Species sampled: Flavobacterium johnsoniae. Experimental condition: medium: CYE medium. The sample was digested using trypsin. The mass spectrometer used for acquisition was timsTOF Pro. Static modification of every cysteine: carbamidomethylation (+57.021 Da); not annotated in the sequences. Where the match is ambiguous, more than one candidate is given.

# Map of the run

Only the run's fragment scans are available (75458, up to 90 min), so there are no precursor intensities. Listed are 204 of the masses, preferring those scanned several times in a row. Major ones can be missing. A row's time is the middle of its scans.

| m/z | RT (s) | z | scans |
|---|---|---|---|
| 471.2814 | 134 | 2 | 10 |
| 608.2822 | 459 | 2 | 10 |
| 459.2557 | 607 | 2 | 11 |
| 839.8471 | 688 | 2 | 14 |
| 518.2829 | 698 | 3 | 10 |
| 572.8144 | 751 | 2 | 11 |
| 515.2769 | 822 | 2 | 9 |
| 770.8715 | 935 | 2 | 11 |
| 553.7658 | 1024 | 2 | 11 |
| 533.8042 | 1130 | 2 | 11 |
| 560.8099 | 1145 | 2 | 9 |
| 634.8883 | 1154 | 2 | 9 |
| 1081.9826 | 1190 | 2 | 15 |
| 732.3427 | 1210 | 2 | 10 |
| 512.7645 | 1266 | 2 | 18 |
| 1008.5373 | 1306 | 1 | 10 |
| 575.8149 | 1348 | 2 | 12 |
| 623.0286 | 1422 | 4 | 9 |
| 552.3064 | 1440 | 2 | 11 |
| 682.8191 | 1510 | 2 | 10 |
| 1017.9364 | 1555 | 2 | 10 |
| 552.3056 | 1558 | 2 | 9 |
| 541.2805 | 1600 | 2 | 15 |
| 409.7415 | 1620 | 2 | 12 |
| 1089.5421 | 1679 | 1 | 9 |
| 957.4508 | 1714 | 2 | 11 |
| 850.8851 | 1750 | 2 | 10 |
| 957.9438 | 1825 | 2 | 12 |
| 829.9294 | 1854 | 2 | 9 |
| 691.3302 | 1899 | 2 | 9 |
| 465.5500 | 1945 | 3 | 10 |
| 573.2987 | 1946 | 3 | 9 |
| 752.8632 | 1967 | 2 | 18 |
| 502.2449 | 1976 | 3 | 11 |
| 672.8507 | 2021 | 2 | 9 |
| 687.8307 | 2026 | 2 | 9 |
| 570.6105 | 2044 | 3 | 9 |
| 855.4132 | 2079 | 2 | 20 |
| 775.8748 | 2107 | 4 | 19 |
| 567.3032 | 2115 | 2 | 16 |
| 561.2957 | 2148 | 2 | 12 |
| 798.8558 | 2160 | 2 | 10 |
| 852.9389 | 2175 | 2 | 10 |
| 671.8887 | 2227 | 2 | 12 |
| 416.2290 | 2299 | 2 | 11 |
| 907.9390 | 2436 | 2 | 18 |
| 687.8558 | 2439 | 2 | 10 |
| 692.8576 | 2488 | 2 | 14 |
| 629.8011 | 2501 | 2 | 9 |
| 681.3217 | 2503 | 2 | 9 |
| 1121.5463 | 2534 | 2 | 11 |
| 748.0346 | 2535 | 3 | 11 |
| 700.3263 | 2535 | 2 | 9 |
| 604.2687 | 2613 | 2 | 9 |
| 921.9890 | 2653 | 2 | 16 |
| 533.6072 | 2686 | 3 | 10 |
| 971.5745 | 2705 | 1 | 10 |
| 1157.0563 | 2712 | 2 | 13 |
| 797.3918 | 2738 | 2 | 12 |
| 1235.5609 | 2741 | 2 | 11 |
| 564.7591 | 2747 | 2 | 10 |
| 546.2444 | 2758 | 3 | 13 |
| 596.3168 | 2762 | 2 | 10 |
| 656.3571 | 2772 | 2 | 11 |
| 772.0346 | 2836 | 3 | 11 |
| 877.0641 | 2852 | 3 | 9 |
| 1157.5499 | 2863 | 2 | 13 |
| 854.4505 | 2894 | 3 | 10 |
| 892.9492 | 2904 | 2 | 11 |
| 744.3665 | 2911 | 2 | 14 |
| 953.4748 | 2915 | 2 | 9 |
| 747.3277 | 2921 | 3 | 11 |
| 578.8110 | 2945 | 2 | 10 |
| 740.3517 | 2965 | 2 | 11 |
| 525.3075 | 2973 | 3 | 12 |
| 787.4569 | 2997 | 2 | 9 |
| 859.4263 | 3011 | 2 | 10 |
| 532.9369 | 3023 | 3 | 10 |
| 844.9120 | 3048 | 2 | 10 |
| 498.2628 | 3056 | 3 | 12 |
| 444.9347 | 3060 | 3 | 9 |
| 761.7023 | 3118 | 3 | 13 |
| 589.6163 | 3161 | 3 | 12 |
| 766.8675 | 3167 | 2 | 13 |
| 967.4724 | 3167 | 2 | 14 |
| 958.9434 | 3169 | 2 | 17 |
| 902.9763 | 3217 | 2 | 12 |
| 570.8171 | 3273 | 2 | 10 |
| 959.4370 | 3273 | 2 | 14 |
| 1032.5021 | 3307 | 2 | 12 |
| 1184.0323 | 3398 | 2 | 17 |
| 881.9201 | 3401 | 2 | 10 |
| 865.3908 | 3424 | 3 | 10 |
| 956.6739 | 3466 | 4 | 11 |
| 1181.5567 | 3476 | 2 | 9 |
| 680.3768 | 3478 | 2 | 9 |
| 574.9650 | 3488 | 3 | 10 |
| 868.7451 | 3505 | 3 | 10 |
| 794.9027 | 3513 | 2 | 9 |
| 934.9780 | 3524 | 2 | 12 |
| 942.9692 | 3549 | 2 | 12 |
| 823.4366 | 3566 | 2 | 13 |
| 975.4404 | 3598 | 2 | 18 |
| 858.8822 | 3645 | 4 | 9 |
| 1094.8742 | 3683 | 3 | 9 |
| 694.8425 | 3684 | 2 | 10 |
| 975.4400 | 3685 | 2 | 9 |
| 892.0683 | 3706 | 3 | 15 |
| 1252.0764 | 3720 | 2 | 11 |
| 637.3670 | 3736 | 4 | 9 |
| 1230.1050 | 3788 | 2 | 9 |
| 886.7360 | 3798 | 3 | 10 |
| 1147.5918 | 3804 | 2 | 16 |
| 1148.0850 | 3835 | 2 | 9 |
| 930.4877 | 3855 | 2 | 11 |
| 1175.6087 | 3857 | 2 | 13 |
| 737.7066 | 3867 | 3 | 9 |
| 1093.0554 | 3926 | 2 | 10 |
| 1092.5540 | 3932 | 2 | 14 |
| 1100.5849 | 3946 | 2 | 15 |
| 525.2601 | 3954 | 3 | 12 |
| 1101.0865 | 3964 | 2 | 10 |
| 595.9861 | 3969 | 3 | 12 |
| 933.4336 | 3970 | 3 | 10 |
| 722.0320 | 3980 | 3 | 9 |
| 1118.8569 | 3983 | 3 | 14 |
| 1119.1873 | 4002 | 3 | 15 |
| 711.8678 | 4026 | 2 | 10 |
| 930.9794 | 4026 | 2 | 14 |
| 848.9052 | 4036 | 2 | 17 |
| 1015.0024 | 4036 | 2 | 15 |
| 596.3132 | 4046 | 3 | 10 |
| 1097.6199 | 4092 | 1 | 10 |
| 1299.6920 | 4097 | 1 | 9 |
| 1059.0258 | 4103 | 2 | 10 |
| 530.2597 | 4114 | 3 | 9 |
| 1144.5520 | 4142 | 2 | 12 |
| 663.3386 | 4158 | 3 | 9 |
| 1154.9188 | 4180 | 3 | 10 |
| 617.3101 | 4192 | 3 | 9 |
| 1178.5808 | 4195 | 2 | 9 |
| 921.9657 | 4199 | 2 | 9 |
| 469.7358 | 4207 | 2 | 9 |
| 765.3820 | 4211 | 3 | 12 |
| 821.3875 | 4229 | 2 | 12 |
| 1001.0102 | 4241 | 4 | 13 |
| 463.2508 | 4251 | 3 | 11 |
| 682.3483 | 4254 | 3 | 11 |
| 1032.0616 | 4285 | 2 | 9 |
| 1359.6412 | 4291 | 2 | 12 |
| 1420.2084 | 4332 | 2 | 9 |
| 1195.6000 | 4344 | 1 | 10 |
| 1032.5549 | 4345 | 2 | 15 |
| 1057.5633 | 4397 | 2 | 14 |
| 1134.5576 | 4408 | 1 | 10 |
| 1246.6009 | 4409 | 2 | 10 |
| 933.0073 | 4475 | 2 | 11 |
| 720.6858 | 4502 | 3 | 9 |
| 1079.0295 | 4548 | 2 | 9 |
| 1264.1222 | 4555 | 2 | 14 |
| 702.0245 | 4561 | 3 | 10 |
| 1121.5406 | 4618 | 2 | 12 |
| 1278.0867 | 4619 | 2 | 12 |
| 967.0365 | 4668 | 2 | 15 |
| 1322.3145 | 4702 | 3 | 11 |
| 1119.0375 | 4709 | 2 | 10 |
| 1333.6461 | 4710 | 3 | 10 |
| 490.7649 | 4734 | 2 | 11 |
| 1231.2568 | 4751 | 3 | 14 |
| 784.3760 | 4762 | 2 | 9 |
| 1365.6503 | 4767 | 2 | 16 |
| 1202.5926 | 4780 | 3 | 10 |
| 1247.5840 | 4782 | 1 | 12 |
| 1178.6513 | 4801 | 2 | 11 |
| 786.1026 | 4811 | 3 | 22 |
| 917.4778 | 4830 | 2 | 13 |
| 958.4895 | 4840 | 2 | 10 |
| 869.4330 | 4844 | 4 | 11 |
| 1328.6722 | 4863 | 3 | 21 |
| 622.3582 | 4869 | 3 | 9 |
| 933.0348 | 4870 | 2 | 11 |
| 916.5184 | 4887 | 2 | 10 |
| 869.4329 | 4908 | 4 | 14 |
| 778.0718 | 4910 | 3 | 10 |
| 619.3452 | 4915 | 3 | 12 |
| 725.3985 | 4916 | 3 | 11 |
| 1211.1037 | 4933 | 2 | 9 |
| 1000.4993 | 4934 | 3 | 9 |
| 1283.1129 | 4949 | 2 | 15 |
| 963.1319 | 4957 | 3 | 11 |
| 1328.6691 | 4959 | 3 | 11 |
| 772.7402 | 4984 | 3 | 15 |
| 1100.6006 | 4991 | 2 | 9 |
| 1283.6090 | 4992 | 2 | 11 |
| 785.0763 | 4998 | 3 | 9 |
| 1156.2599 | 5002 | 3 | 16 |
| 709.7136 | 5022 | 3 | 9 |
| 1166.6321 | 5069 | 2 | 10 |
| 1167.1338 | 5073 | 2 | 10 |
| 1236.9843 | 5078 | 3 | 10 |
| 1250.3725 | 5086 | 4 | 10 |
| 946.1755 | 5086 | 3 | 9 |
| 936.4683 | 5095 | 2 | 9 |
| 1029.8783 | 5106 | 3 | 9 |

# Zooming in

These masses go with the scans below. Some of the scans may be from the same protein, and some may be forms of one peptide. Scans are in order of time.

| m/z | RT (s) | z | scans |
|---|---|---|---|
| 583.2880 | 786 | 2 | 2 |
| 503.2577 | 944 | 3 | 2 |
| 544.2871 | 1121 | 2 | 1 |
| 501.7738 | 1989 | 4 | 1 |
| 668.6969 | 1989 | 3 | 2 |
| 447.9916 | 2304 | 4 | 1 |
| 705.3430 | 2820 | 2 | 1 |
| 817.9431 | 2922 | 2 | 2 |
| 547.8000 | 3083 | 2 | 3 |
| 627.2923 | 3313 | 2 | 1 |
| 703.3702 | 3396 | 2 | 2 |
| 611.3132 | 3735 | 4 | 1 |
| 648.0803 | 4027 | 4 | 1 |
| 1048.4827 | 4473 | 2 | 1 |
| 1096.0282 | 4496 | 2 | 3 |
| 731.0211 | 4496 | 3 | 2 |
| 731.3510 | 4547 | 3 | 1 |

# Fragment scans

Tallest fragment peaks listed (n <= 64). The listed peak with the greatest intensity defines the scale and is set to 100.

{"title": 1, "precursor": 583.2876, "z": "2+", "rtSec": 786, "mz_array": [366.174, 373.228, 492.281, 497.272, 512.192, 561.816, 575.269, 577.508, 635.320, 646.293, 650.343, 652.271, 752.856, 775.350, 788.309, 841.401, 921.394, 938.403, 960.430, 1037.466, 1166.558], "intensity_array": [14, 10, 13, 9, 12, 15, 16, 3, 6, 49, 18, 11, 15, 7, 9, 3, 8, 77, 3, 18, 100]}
Hits:
1. KVYENMPER - very strong, 99%
From: Aconitate hydratase A (Fjoh_1952, A5FII8)
Assigned peaks:
b3-H2O	373.23
y5	646.29
y6	775.35
y7-NH3	921.39
y7	938.40
y8	1037.47

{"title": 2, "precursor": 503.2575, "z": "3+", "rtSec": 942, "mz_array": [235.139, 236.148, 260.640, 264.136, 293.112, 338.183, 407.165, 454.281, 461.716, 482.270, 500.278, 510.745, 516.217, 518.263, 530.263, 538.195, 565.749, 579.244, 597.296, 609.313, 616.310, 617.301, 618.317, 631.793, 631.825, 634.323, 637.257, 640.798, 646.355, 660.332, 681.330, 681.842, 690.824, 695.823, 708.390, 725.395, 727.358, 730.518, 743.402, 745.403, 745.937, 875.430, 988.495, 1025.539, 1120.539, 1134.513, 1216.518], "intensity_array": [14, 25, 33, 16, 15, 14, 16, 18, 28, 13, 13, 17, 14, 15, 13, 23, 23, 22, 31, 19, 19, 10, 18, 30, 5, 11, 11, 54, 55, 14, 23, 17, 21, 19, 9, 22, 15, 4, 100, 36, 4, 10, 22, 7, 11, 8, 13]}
Hits:
1. KVYENMPERVDK - very strong, 99%
From: Aconitate hydratase A (Fjoh_1952, A5FII8)
Assigned peaks:
b4²⁺	260.64
internal-YE	293.11
internal-PERV	482.27
y4-NH3	500.28
internal-YENM	538.20
internal-PERVD	597.30
b5-H2O	616.31
b5-NH3	617.30
y10-H2O²⁺	631.79
b5	634.32
y10²⁺	640.80
y5	646.36
b11²⁺	681.33
y6-H2O	725.40
y6	743.40
y8	988.50

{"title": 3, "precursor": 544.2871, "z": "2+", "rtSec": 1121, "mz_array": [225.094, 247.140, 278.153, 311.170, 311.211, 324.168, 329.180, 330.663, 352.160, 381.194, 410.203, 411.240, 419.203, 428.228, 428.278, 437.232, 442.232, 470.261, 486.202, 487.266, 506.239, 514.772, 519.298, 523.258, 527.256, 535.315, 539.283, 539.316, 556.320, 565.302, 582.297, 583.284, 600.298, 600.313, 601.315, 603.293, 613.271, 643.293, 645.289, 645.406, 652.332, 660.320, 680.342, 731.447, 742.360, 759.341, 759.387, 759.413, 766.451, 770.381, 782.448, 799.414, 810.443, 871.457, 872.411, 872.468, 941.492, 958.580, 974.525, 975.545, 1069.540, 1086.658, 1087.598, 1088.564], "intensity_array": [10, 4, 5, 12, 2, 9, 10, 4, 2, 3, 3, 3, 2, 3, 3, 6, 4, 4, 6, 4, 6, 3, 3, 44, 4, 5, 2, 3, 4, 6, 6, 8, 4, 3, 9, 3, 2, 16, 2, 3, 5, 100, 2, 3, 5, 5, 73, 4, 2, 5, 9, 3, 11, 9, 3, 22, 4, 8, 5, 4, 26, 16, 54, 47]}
Hits:
1. NTIVHSFNR - very strong, 99%
From: Aconitate hydratase A (Fjoh_1952, A5FII8)
Assigned peaks:
b3-H2O	311.17
b3	329.18
y5²⁺	330.66
y3-NH3	419.20
y7-NH3²⁺	428.23
y8²⁺	487.27
y4-NH3	506.24
y4	523.26
b5	565.30
y5-NH3	643.29
b6	652.33
y5	660.32
y6-NH3	742.36
y6	759.39
b7	799.41
y7	872.47

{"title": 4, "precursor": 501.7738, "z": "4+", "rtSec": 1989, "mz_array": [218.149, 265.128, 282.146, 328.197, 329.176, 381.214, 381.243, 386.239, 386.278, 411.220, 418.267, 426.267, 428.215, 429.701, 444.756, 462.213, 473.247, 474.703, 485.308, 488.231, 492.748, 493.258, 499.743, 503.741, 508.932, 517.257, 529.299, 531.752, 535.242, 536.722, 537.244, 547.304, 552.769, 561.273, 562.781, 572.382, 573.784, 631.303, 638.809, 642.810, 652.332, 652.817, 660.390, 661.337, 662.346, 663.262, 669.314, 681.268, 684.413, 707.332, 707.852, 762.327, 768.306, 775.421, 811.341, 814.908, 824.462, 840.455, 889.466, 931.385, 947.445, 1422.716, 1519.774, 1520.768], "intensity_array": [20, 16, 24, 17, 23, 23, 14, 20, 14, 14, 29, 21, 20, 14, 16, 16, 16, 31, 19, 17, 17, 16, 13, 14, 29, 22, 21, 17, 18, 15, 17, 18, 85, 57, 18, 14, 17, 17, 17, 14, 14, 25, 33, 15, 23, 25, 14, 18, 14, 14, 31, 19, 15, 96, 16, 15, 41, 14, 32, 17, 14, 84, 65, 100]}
Hits:
1. SKVAVPTTVHCDHLIQAK - very strong, 99%
From: Aconitate hydratase A (Fjoh_1952, A5FII8)
Assigned peaks:
y2	218.15
y3-H2O	328.20
b4	386.24
b5	485.31
y8²⁺	492.75
y9-NH3²⁺	552.77
y9²⁺	561.27
y5	572.38
y11-H2O²⁺	652.33
y11-NH3²⁺	652.82
y11²⁺	661.34
b13-H2O²⁺	707.85
y7	824.46
y12	1422.72
y13	1519.77
y13 iso1	1520.77
Likely co-fragmented peptide: LNDIEITGK, charge 2, m/z 501.78; its peaks: y4 418.27, y5 547.30, y6 660.39, y7 775.42, y8 889.47

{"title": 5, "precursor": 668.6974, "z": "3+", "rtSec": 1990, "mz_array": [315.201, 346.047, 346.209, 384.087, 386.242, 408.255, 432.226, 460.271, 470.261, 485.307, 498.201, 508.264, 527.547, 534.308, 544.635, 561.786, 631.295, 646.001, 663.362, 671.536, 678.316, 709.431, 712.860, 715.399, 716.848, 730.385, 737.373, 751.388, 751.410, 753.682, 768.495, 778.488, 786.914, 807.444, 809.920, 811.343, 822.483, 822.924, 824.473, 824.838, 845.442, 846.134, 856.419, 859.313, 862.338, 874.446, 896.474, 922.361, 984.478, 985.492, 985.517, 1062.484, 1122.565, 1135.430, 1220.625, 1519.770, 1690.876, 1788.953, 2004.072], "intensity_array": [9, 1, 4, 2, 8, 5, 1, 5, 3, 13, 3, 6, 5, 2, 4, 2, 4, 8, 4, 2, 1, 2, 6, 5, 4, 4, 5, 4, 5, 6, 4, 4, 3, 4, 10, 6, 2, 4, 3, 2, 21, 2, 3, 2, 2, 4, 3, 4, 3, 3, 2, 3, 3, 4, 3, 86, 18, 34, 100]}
Same neutral mass as scan 4, at another charge and at about the same time. Recurring here: that scan's b4, b5, y7 and y13.
Hits:
1. SKVAVPTTVHCDHLIQAK - very strong, 99%
From: Aconitate hydratase A (Fjoh_1952, A5FII8)
Assigned peaks:
b3	315.20
y3	346.21
b4	386.24
b5	485.31
y6	709.43
b13²⁺	716.85
y13-H2O²⁺	751.39
y7-NH3	807.44
y14²⁺	809.92
y7	824.47
y15²⁺	845.44
y8	984.48
y10	1220.63
y13	1519.77
y16	1788.95
prec	2004.07

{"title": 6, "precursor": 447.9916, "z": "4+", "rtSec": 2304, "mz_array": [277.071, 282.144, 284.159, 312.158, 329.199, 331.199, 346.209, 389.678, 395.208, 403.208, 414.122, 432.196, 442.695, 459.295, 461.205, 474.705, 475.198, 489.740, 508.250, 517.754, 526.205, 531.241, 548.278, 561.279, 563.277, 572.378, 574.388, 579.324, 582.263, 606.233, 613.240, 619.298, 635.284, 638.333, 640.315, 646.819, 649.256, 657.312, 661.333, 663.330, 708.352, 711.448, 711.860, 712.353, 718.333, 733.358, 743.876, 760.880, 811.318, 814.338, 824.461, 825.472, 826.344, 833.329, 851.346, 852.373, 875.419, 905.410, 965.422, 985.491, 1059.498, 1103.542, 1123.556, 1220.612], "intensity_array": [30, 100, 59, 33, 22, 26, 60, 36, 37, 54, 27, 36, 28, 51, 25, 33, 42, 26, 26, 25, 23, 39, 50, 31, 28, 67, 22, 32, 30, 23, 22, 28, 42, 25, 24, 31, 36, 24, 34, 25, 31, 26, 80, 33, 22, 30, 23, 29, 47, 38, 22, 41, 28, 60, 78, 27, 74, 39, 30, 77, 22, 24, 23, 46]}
Relative to scan 4, the neutral mass is about 215.13 Da lighter. The peaks in common include that scan's y5, y7, y9²⁺ and y11²⁺.
Hits:
1. VAVPTTVHCDHLIQAK - very strong, 99%
From: Aconitate hydratase A (Fjoh_1952, A5FII8)
Assigned peaks:
y3	346.21
y4	459.30
b15³⁺	548.28
y9²⁺	561.28
y5	572.38
y11²⁺	661.33
y12²⁺	711.86
y7	824.46
y9-H2O	1103.54
y10	1220.61

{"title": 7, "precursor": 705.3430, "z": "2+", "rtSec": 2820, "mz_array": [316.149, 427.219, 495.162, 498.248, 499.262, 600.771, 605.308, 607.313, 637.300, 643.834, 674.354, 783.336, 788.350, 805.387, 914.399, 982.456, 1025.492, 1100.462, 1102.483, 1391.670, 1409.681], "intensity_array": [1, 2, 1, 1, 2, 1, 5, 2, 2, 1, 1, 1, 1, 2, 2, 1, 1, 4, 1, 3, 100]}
Hits:
1. RGVDYVDFAPDR - weak, 60%
From: Aconitate hydratase A (Fjoh_1952, A5FII8), if the peptide is right
Assigned peaks:
y5	605.31
b7-NH3	788.35
b7	805.39
y8	982.46
prec	1409.68

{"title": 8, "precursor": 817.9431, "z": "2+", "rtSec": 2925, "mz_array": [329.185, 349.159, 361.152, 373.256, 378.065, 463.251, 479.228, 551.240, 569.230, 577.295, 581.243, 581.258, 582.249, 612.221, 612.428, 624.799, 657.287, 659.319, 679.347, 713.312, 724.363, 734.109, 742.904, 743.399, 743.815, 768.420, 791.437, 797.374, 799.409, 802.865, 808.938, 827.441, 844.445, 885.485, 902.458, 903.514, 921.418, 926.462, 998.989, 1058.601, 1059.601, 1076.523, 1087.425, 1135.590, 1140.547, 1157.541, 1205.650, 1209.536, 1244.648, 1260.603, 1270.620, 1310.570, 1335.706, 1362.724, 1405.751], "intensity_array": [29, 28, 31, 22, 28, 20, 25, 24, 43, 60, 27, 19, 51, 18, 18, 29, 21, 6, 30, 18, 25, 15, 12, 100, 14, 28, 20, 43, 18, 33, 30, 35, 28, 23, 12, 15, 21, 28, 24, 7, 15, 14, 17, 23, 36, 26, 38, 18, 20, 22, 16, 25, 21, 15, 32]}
Hits:
1. TKAEFTITPGSEVVR - strong, 90%
From: Aconitate hydratase A (Fjoh_1952, A5FII8)
Assigned peaks:
y3	373.26
internal-FTIT	463.25
b5	577.30
y7	743.40
b7	791.44
prec-H2O²⁺	808.94
y8-NH3	827.44
y8	844.45
y10	1058.60
y11	1205.65
y13	1405.75

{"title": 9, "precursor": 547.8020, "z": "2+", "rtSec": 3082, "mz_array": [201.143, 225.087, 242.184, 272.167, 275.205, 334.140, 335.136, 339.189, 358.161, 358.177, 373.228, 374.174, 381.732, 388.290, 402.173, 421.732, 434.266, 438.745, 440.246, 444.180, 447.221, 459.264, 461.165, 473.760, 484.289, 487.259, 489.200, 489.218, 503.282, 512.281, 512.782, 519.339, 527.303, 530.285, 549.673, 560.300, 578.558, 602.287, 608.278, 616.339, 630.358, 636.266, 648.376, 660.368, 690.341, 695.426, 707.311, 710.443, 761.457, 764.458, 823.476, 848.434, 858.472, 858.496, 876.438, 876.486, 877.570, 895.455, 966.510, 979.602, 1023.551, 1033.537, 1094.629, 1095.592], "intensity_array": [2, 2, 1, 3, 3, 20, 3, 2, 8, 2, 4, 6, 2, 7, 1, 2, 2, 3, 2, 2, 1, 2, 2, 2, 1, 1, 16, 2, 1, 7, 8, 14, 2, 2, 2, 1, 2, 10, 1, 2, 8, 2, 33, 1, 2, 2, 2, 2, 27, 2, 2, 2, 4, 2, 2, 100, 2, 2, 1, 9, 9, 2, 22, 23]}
Hits:
1. AFDIEMIKK - very strong, 99%
From: Aconitate hydratase A (Fjoh_1952, A5FII8)
Assigned peaks:
internal-IK	242.18
y2	275.21
b3	334.14
internal-DIE	358.16
internal-MIK	373.23
internal-IEM	374.17
y3	388.29
y7²⁺	438.75
b4	447.22
internal-IEMI	487.26
internal-DIEM	489.20
y8-H2O²⁺	503.28
y8²⁺	512.28
y8²⁺ iso1	512.78
y4	519.34
y5-H2O	630.36
y5	648.38
b6	707.31
y6	761.46
y7-H2O	858.47
y7	876.49
y8	1023.55

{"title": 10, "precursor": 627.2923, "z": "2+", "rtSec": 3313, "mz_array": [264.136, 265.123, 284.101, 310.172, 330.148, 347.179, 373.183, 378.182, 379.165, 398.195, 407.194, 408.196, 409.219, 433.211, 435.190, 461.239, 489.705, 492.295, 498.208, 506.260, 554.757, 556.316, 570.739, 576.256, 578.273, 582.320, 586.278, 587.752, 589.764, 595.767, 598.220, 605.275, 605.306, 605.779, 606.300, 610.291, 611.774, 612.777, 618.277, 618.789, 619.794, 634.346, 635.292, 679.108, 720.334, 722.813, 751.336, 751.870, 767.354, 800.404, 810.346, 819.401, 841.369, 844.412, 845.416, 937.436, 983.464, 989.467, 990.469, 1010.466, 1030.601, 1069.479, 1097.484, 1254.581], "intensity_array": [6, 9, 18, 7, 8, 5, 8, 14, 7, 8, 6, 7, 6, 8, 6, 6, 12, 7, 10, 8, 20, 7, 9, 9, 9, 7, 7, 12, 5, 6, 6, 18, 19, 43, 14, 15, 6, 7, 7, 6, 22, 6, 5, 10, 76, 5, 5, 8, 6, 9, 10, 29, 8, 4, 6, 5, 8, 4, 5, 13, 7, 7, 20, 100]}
Hits:
1. GVDYVDFAPDR - strong, 90%
From: Aconitate hydratase A (Fjoh_1952, A5FII8)
Assigned peaks:
a4	407.19
internal-VDFA	433.21
b4	435.19
y5	605.31
prec-NH3²⁺	618.79
y6	720.33
y7	819.40
y9	1097.48

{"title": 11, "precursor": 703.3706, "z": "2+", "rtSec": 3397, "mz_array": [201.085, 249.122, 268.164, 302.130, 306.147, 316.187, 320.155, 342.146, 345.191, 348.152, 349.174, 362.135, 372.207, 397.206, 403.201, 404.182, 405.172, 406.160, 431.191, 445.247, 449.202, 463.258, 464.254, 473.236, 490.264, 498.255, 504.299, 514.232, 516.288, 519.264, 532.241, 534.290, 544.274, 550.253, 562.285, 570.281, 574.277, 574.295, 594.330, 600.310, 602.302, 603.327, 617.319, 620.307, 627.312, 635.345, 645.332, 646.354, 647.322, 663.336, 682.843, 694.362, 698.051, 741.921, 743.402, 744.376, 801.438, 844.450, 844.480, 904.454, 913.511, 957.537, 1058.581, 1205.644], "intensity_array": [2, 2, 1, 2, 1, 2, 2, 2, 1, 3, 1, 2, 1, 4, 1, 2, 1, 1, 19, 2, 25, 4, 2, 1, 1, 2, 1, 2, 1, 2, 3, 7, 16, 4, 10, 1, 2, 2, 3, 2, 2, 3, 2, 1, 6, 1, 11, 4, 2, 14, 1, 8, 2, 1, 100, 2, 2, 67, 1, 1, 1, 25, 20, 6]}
Against scan 8, the neutral mass is about 229.14 Da lighter. Shared peaks include scan 8's y7, y8, y10 and y11. Shifted by that mass: scan 8's b5 to 348.15 (b3 here), b7 to 562.29 (b5 here).
Hits:
1. AEFTITPGSEVVR - very strong, 99%
From: Aconitate hydratase A (Fjoh_1952, A5FII8)
Assigned peaks:
b2	201.09
internal-FT	249.12
internal-TIT	316.19
a3	320.16
b3	348.15
y7²⁺	372.21
b4-H2O	431.19
b4	449.20
a5	534.29
b5-H2O	544.27
b5	562.29
y11-H2O²⁺	594.33
y11²⁺	603.33
b6-H2O	645.33
y6	646.35
b6	663.34
prec-H2O²⁺	694.36
y7	743.40
y8	844.45
b9	904.45
y9	957.54
y10	1058.58
y11	1205.64

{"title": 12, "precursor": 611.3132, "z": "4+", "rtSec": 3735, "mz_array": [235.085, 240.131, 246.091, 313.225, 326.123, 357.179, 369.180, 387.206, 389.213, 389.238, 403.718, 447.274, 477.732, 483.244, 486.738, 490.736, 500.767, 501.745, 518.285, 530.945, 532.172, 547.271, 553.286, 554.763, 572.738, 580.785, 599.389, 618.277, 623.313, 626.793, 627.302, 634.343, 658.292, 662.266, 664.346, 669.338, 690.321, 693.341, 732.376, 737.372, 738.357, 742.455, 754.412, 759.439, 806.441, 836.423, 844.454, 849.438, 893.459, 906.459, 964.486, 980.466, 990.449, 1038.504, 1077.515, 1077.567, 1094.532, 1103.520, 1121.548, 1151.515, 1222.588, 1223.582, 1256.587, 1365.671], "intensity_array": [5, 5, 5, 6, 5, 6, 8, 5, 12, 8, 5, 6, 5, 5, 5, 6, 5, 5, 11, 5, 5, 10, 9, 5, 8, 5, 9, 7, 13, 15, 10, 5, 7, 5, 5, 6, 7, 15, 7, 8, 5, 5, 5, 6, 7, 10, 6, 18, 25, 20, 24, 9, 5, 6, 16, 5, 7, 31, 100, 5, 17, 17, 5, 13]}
Hits:
1. RGHLDNISNNMLIGAVNAYNQK - very strong, 99%
From: Aconitate hydratase A (Fjoh_1952, A5FII8)
Assigned peaks:
internal-NM	246.09
y6²⁺	369.18
y3	389.21
b7²⁺	403.72
b11-NH3²⁺	618.28
y5	623.31
b11²⁺	626.79
b6	693.34
b7	806.44
y7	836.42
b8	893.46
y9	964.49
y10	1077.57
b10-H2O	1103.52
b10	1121.55
b12	1365.67

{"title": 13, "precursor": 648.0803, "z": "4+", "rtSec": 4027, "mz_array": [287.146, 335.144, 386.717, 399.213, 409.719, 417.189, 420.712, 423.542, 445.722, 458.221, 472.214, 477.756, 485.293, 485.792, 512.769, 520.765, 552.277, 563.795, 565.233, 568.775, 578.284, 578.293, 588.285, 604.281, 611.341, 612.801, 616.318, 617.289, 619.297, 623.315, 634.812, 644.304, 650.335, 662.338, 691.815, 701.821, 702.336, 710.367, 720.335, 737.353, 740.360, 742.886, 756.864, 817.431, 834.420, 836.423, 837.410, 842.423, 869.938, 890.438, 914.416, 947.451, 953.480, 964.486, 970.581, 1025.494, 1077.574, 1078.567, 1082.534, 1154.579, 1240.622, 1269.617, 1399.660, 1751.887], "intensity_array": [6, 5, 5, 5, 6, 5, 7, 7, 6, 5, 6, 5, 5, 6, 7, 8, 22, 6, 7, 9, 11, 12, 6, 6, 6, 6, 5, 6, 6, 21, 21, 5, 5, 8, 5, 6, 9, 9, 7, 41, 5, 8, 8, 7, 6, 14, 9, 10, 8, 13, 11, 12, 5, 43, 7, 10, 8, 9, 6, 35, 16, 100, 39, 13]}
Compared with scan 12, the neutral mass is about 147.07 Da heavier. Recurring here: scan 12's y5, y7, y9 and y10.
Hits:
1. FRGHLDNISNNMLIGAVNAYNQK - very strong, 99%
From: Aconitate hydratase A (Fjoh_1952, A5FII8)
Assigned peaks:
b2-NH3	287.15
b7²⁺	420.71
b11³⁺	423.54
y8-NH3²⁺	445.72
b9²⁺	520.77
y4	552.28
b10-H2O²⁺	568.78
b5	611.34
y5	623.32
b11²⁺	634.81
b12-NH3²⁺	691.82
y6-NH3	720.34
y6	737.35
b13²⁺	756.86
y7	836.42
y8-NH3	890.44
y9-NH3	947.45
b8	953.48
y9	964.49
y10	1077.57
b10	1154.58
b12	1399.66

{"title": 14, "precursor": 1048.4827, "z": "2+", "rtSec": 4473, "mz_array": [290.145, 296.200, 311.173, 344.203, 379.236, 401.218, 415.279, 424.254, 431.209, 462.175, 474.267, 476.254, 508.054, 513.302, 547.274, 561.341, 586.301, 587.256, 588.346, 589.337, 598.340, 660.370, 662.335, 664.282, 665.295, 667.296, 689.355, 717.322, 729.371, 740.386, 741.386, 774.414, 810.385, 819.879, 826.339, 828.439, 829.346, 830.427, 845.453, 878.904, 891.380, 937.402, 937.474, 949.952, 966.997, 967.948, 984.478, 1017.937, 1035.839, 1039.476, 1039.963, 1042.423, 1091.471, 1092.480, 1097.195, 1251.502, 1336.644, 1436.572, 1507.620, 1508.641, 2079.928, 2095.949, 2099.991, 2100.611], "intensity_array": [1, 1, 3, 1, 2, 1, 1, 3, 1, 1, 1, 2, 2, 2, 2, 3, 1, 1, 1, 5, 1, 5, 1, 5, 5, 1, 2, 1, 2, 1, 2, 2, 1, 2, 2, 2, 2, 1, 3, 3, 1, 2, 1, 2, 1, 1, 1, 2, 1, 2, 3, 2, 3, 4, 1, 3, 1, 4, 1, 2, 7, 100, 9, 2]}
Hits:
1. IGATVFANACGPCIGMWDR - strong, 90%
From: Aconitate hydratase A (Fjoh_1952, A5FII8)
Assigned peaks:
y2	290.15
b5-H2O	424.25
a6	561.34
b6	589.34
b7	660.37
y5	664.28
b8	774.41
b9	845.45
y7	937.40
prec-H2O²⁺	1039.48
prec-NH3²⁺	1039.96
y9	1091.47
y9 iso1	1092.48
y10	1251.50
y12	1436.57
y13	1507.62
prec	2095.95

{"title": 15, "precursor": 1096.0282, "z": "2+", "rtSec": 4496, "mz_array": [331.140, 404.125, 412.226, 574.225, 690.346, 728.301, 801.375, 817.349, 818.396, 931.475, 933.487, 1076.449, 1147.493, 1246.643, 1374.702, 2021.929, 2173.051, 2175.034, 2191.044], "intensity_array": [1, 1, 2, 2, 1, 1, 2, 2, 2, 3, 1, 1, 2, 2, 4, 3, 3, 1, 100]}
Hits:
1. VACQDATAQMALLQFMHAGK - very strong, 99%
From: Aconitate hydratase A (Fjoh_1952, A5FII8)
Assigned peaks:
b3	331.14
y4	412.23
b5	574.23
y6	690.35
b7-H2O	728.30
y7-NH3	801.38
b8	817.35
y7	818.40
y8	931.48
b10	1076.45
b11	1147.49
y11	1246.64
y12	1374.70
prec	2191.04

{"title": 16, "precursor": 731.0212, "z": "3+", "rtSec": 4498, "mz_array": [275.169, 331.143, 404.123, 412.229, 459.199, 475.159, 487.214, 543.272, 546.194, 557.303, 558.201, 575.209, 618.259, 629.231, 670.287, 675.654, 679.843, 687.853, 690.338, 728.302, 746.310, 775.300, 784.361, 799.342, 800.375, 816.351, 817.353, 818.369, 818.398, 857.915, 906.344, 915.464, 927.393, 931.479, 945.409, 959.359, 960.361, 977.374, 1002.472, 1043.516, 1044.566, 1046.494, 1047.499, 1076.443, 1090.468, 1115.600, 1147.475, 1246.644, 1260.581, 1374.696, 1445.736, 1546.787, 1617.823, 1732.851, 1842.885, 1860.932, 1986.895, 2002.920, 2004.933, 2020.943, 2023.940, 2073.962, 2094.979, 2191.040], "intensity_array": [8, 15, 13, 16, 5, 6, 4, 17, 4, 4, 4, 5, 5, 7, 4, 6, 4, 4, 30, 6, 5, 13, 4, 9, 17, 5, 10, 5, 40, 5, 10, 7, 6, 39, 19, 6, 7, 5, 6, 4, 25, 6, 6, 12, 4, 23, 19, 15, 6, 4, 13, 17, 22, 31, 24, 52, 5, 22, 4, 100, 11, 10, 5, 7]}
The same neutral mass as scan 15, at another charge and at about the same time. Recurring here: scan 15's b10, b11, y4, y6, y7, y8, y11 and y12.
Hits:
1. VACQDATAQMALLQFMHAGK - very strong, 99%
From: Aconitate hydratase A (Fjoh_1952, A5FII8)
Assigned peaks:
y3	275.17
b3	331.14
internal-CQD	404.12
y4	412.23
b4	459.20
internal-ACQD	475.16
internal-FMHA	487.21
y5	543.27
y12²⁺	687.85
y6	690.34
b7-H2O	728.30
b7	746.31
b8-H2O	799.34
b8	817.35
y7	818.40
y16-H2O²⁺	857.92
b9-H2O	927.39
y8	931.48
b9	945.41
y18-NH3²⁺	1002.47
y9	1044.57
y19²⁺	1046.49
b10	1076.44
y10	1115.60
b11	1147.48
y11	1246.64
b12	1260.58
y12	1374.70
y13	1445.74
y14	1546.79
y15	1617.82
y16	1732.85
y17-H2O	1842.89
y17	1860.93
y18-H2O	2002.92
y18	2020.94
y19-H2O	2073.96
prec	2191.04

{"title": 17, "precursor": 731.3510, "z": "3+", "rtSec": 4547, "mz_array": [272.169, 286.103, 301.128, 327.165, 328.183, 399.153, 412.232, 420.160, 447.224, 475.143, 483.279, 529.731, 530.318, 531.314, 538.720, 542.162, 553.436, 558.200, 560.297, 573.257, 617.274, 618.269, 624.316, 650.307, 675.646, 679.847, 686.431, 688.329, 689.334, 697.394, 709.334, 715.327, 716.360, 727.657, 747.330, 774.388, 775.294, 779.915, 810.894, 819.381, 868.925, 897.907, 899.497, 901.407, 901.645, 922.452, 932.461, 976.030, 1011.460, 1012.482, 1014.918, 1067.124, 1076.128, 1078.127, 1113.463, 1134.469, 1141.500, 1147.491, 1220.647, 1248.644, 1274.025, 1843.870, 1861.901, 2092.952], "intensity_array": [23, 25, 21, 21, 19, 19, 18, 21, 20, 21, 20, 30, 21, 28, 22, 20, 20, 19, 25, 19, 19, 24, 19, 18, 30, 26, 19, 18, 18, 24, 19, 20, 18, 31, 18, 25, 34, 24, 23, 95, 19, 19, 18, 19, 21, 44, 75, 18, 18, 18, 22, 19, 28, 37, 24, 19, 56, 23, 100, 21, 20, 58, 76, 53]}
Against scan 15, this peptide measures about 0.99 Da heavier. Recurring here: scan 15's b11 and y4. Shifted by that mass: that scan's y7 to 819.38, y8 to 932.46.
Hits:
1. VACQDATAQMALLQ(deam)FMHAGK - strong, 85%
From: Aconitate hydratase A (Fjoh_1952, A5FII8)
Assigned peaks:
y4	412.23
y11²⁺	624.32
y12-NH3²⁺	679.85
y14²⁺	774.39
y7	819.38
y17-H2O²⁺	922.45
y8	932.46
y18²⁺	1011.46
b11	1147.49
y17-H2O	1843.87
y17	1861.90
y19	2092.95

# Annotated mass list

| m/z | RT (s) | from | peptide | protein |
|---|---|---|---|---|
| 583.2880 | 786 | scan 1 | KVYENMPER | Aconitate hydratase A (A5FII8) |
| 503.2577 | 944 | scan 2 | KVYENMPERVDK | Aconitate hydratase A (A5FII8) |
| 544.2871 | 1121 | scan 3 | NTIVHSFNR | Aconitate hydratase A (A5FII8) |
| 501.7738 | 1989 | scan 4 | SKVAVPTTVHCDHLIQAK | Aconitate hydratase A (A5FII8) |
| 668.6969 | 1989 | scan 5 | SKVAVPTTVHCDHLIQAK | Aconitate hydratase A (A5FII8) |
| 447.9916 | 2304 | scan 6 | VAVPTTVHCDHLIQAK | Aconitate hydratase A (A5FII8) |
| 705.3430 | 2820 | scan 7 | RGVDYVDFAPDR (uncertain) | Aconitate hydratase A (A5FII8), if the peptide is right |
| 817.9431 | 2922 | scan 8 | TKAEFTITPGSEVVR | Aconitate hydratase A (A5FII8) |
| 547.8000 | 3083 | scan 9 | AFDIEMIKK | Aconitate hydratase A (A5FII8) |
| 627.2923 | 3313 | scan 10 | GVDYVDFAPDR | Aconitate hydratase A (A5FII8) |
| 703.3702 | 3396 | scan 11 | AEFTITPGSEVVR | Aconitate hydratase A (A5FII8) |
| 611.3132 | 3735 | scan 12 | RGHLDNISNNMLIGAVNAYNQK | Aconitate hydratase A (A5FII8) |
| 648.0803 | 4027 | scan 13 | FRGHLDNISNNMLIGAVNAYNQK | Aconitate hydratase A (A5FII8) |
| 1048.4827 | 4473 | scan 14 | IGATVFANACGPCIGMWDR | Aconitate hydratase A (A5FII8) |
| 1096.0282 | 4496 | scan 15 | VACQDATAQMALLQFMHAGK | Aconitate hydratase A (A5FII8) |
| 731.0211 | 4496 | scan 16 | VACQDATAQMALLQFMHAGK | Aconitate hydratase A (A5FII8) |
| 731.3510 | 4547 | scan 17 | VACQDATAQMALLQ(deam)FMHAGK | Aconitate hydratase A (A5FII8) |

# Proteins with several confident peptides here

- Scans 1, 2, 3, 4, 5, 6, 8, 9, 10, 11, 12, 13, 14, 15, 16 and 17: 13 peptides of Aconitate hydratase A (Fjoh_1952, A5FII8). These scans cover residues 13-32, 64-112, 395-409, 424-442, 451-459 and 591-613 of its 765 residues. Scan 7 may belong here too.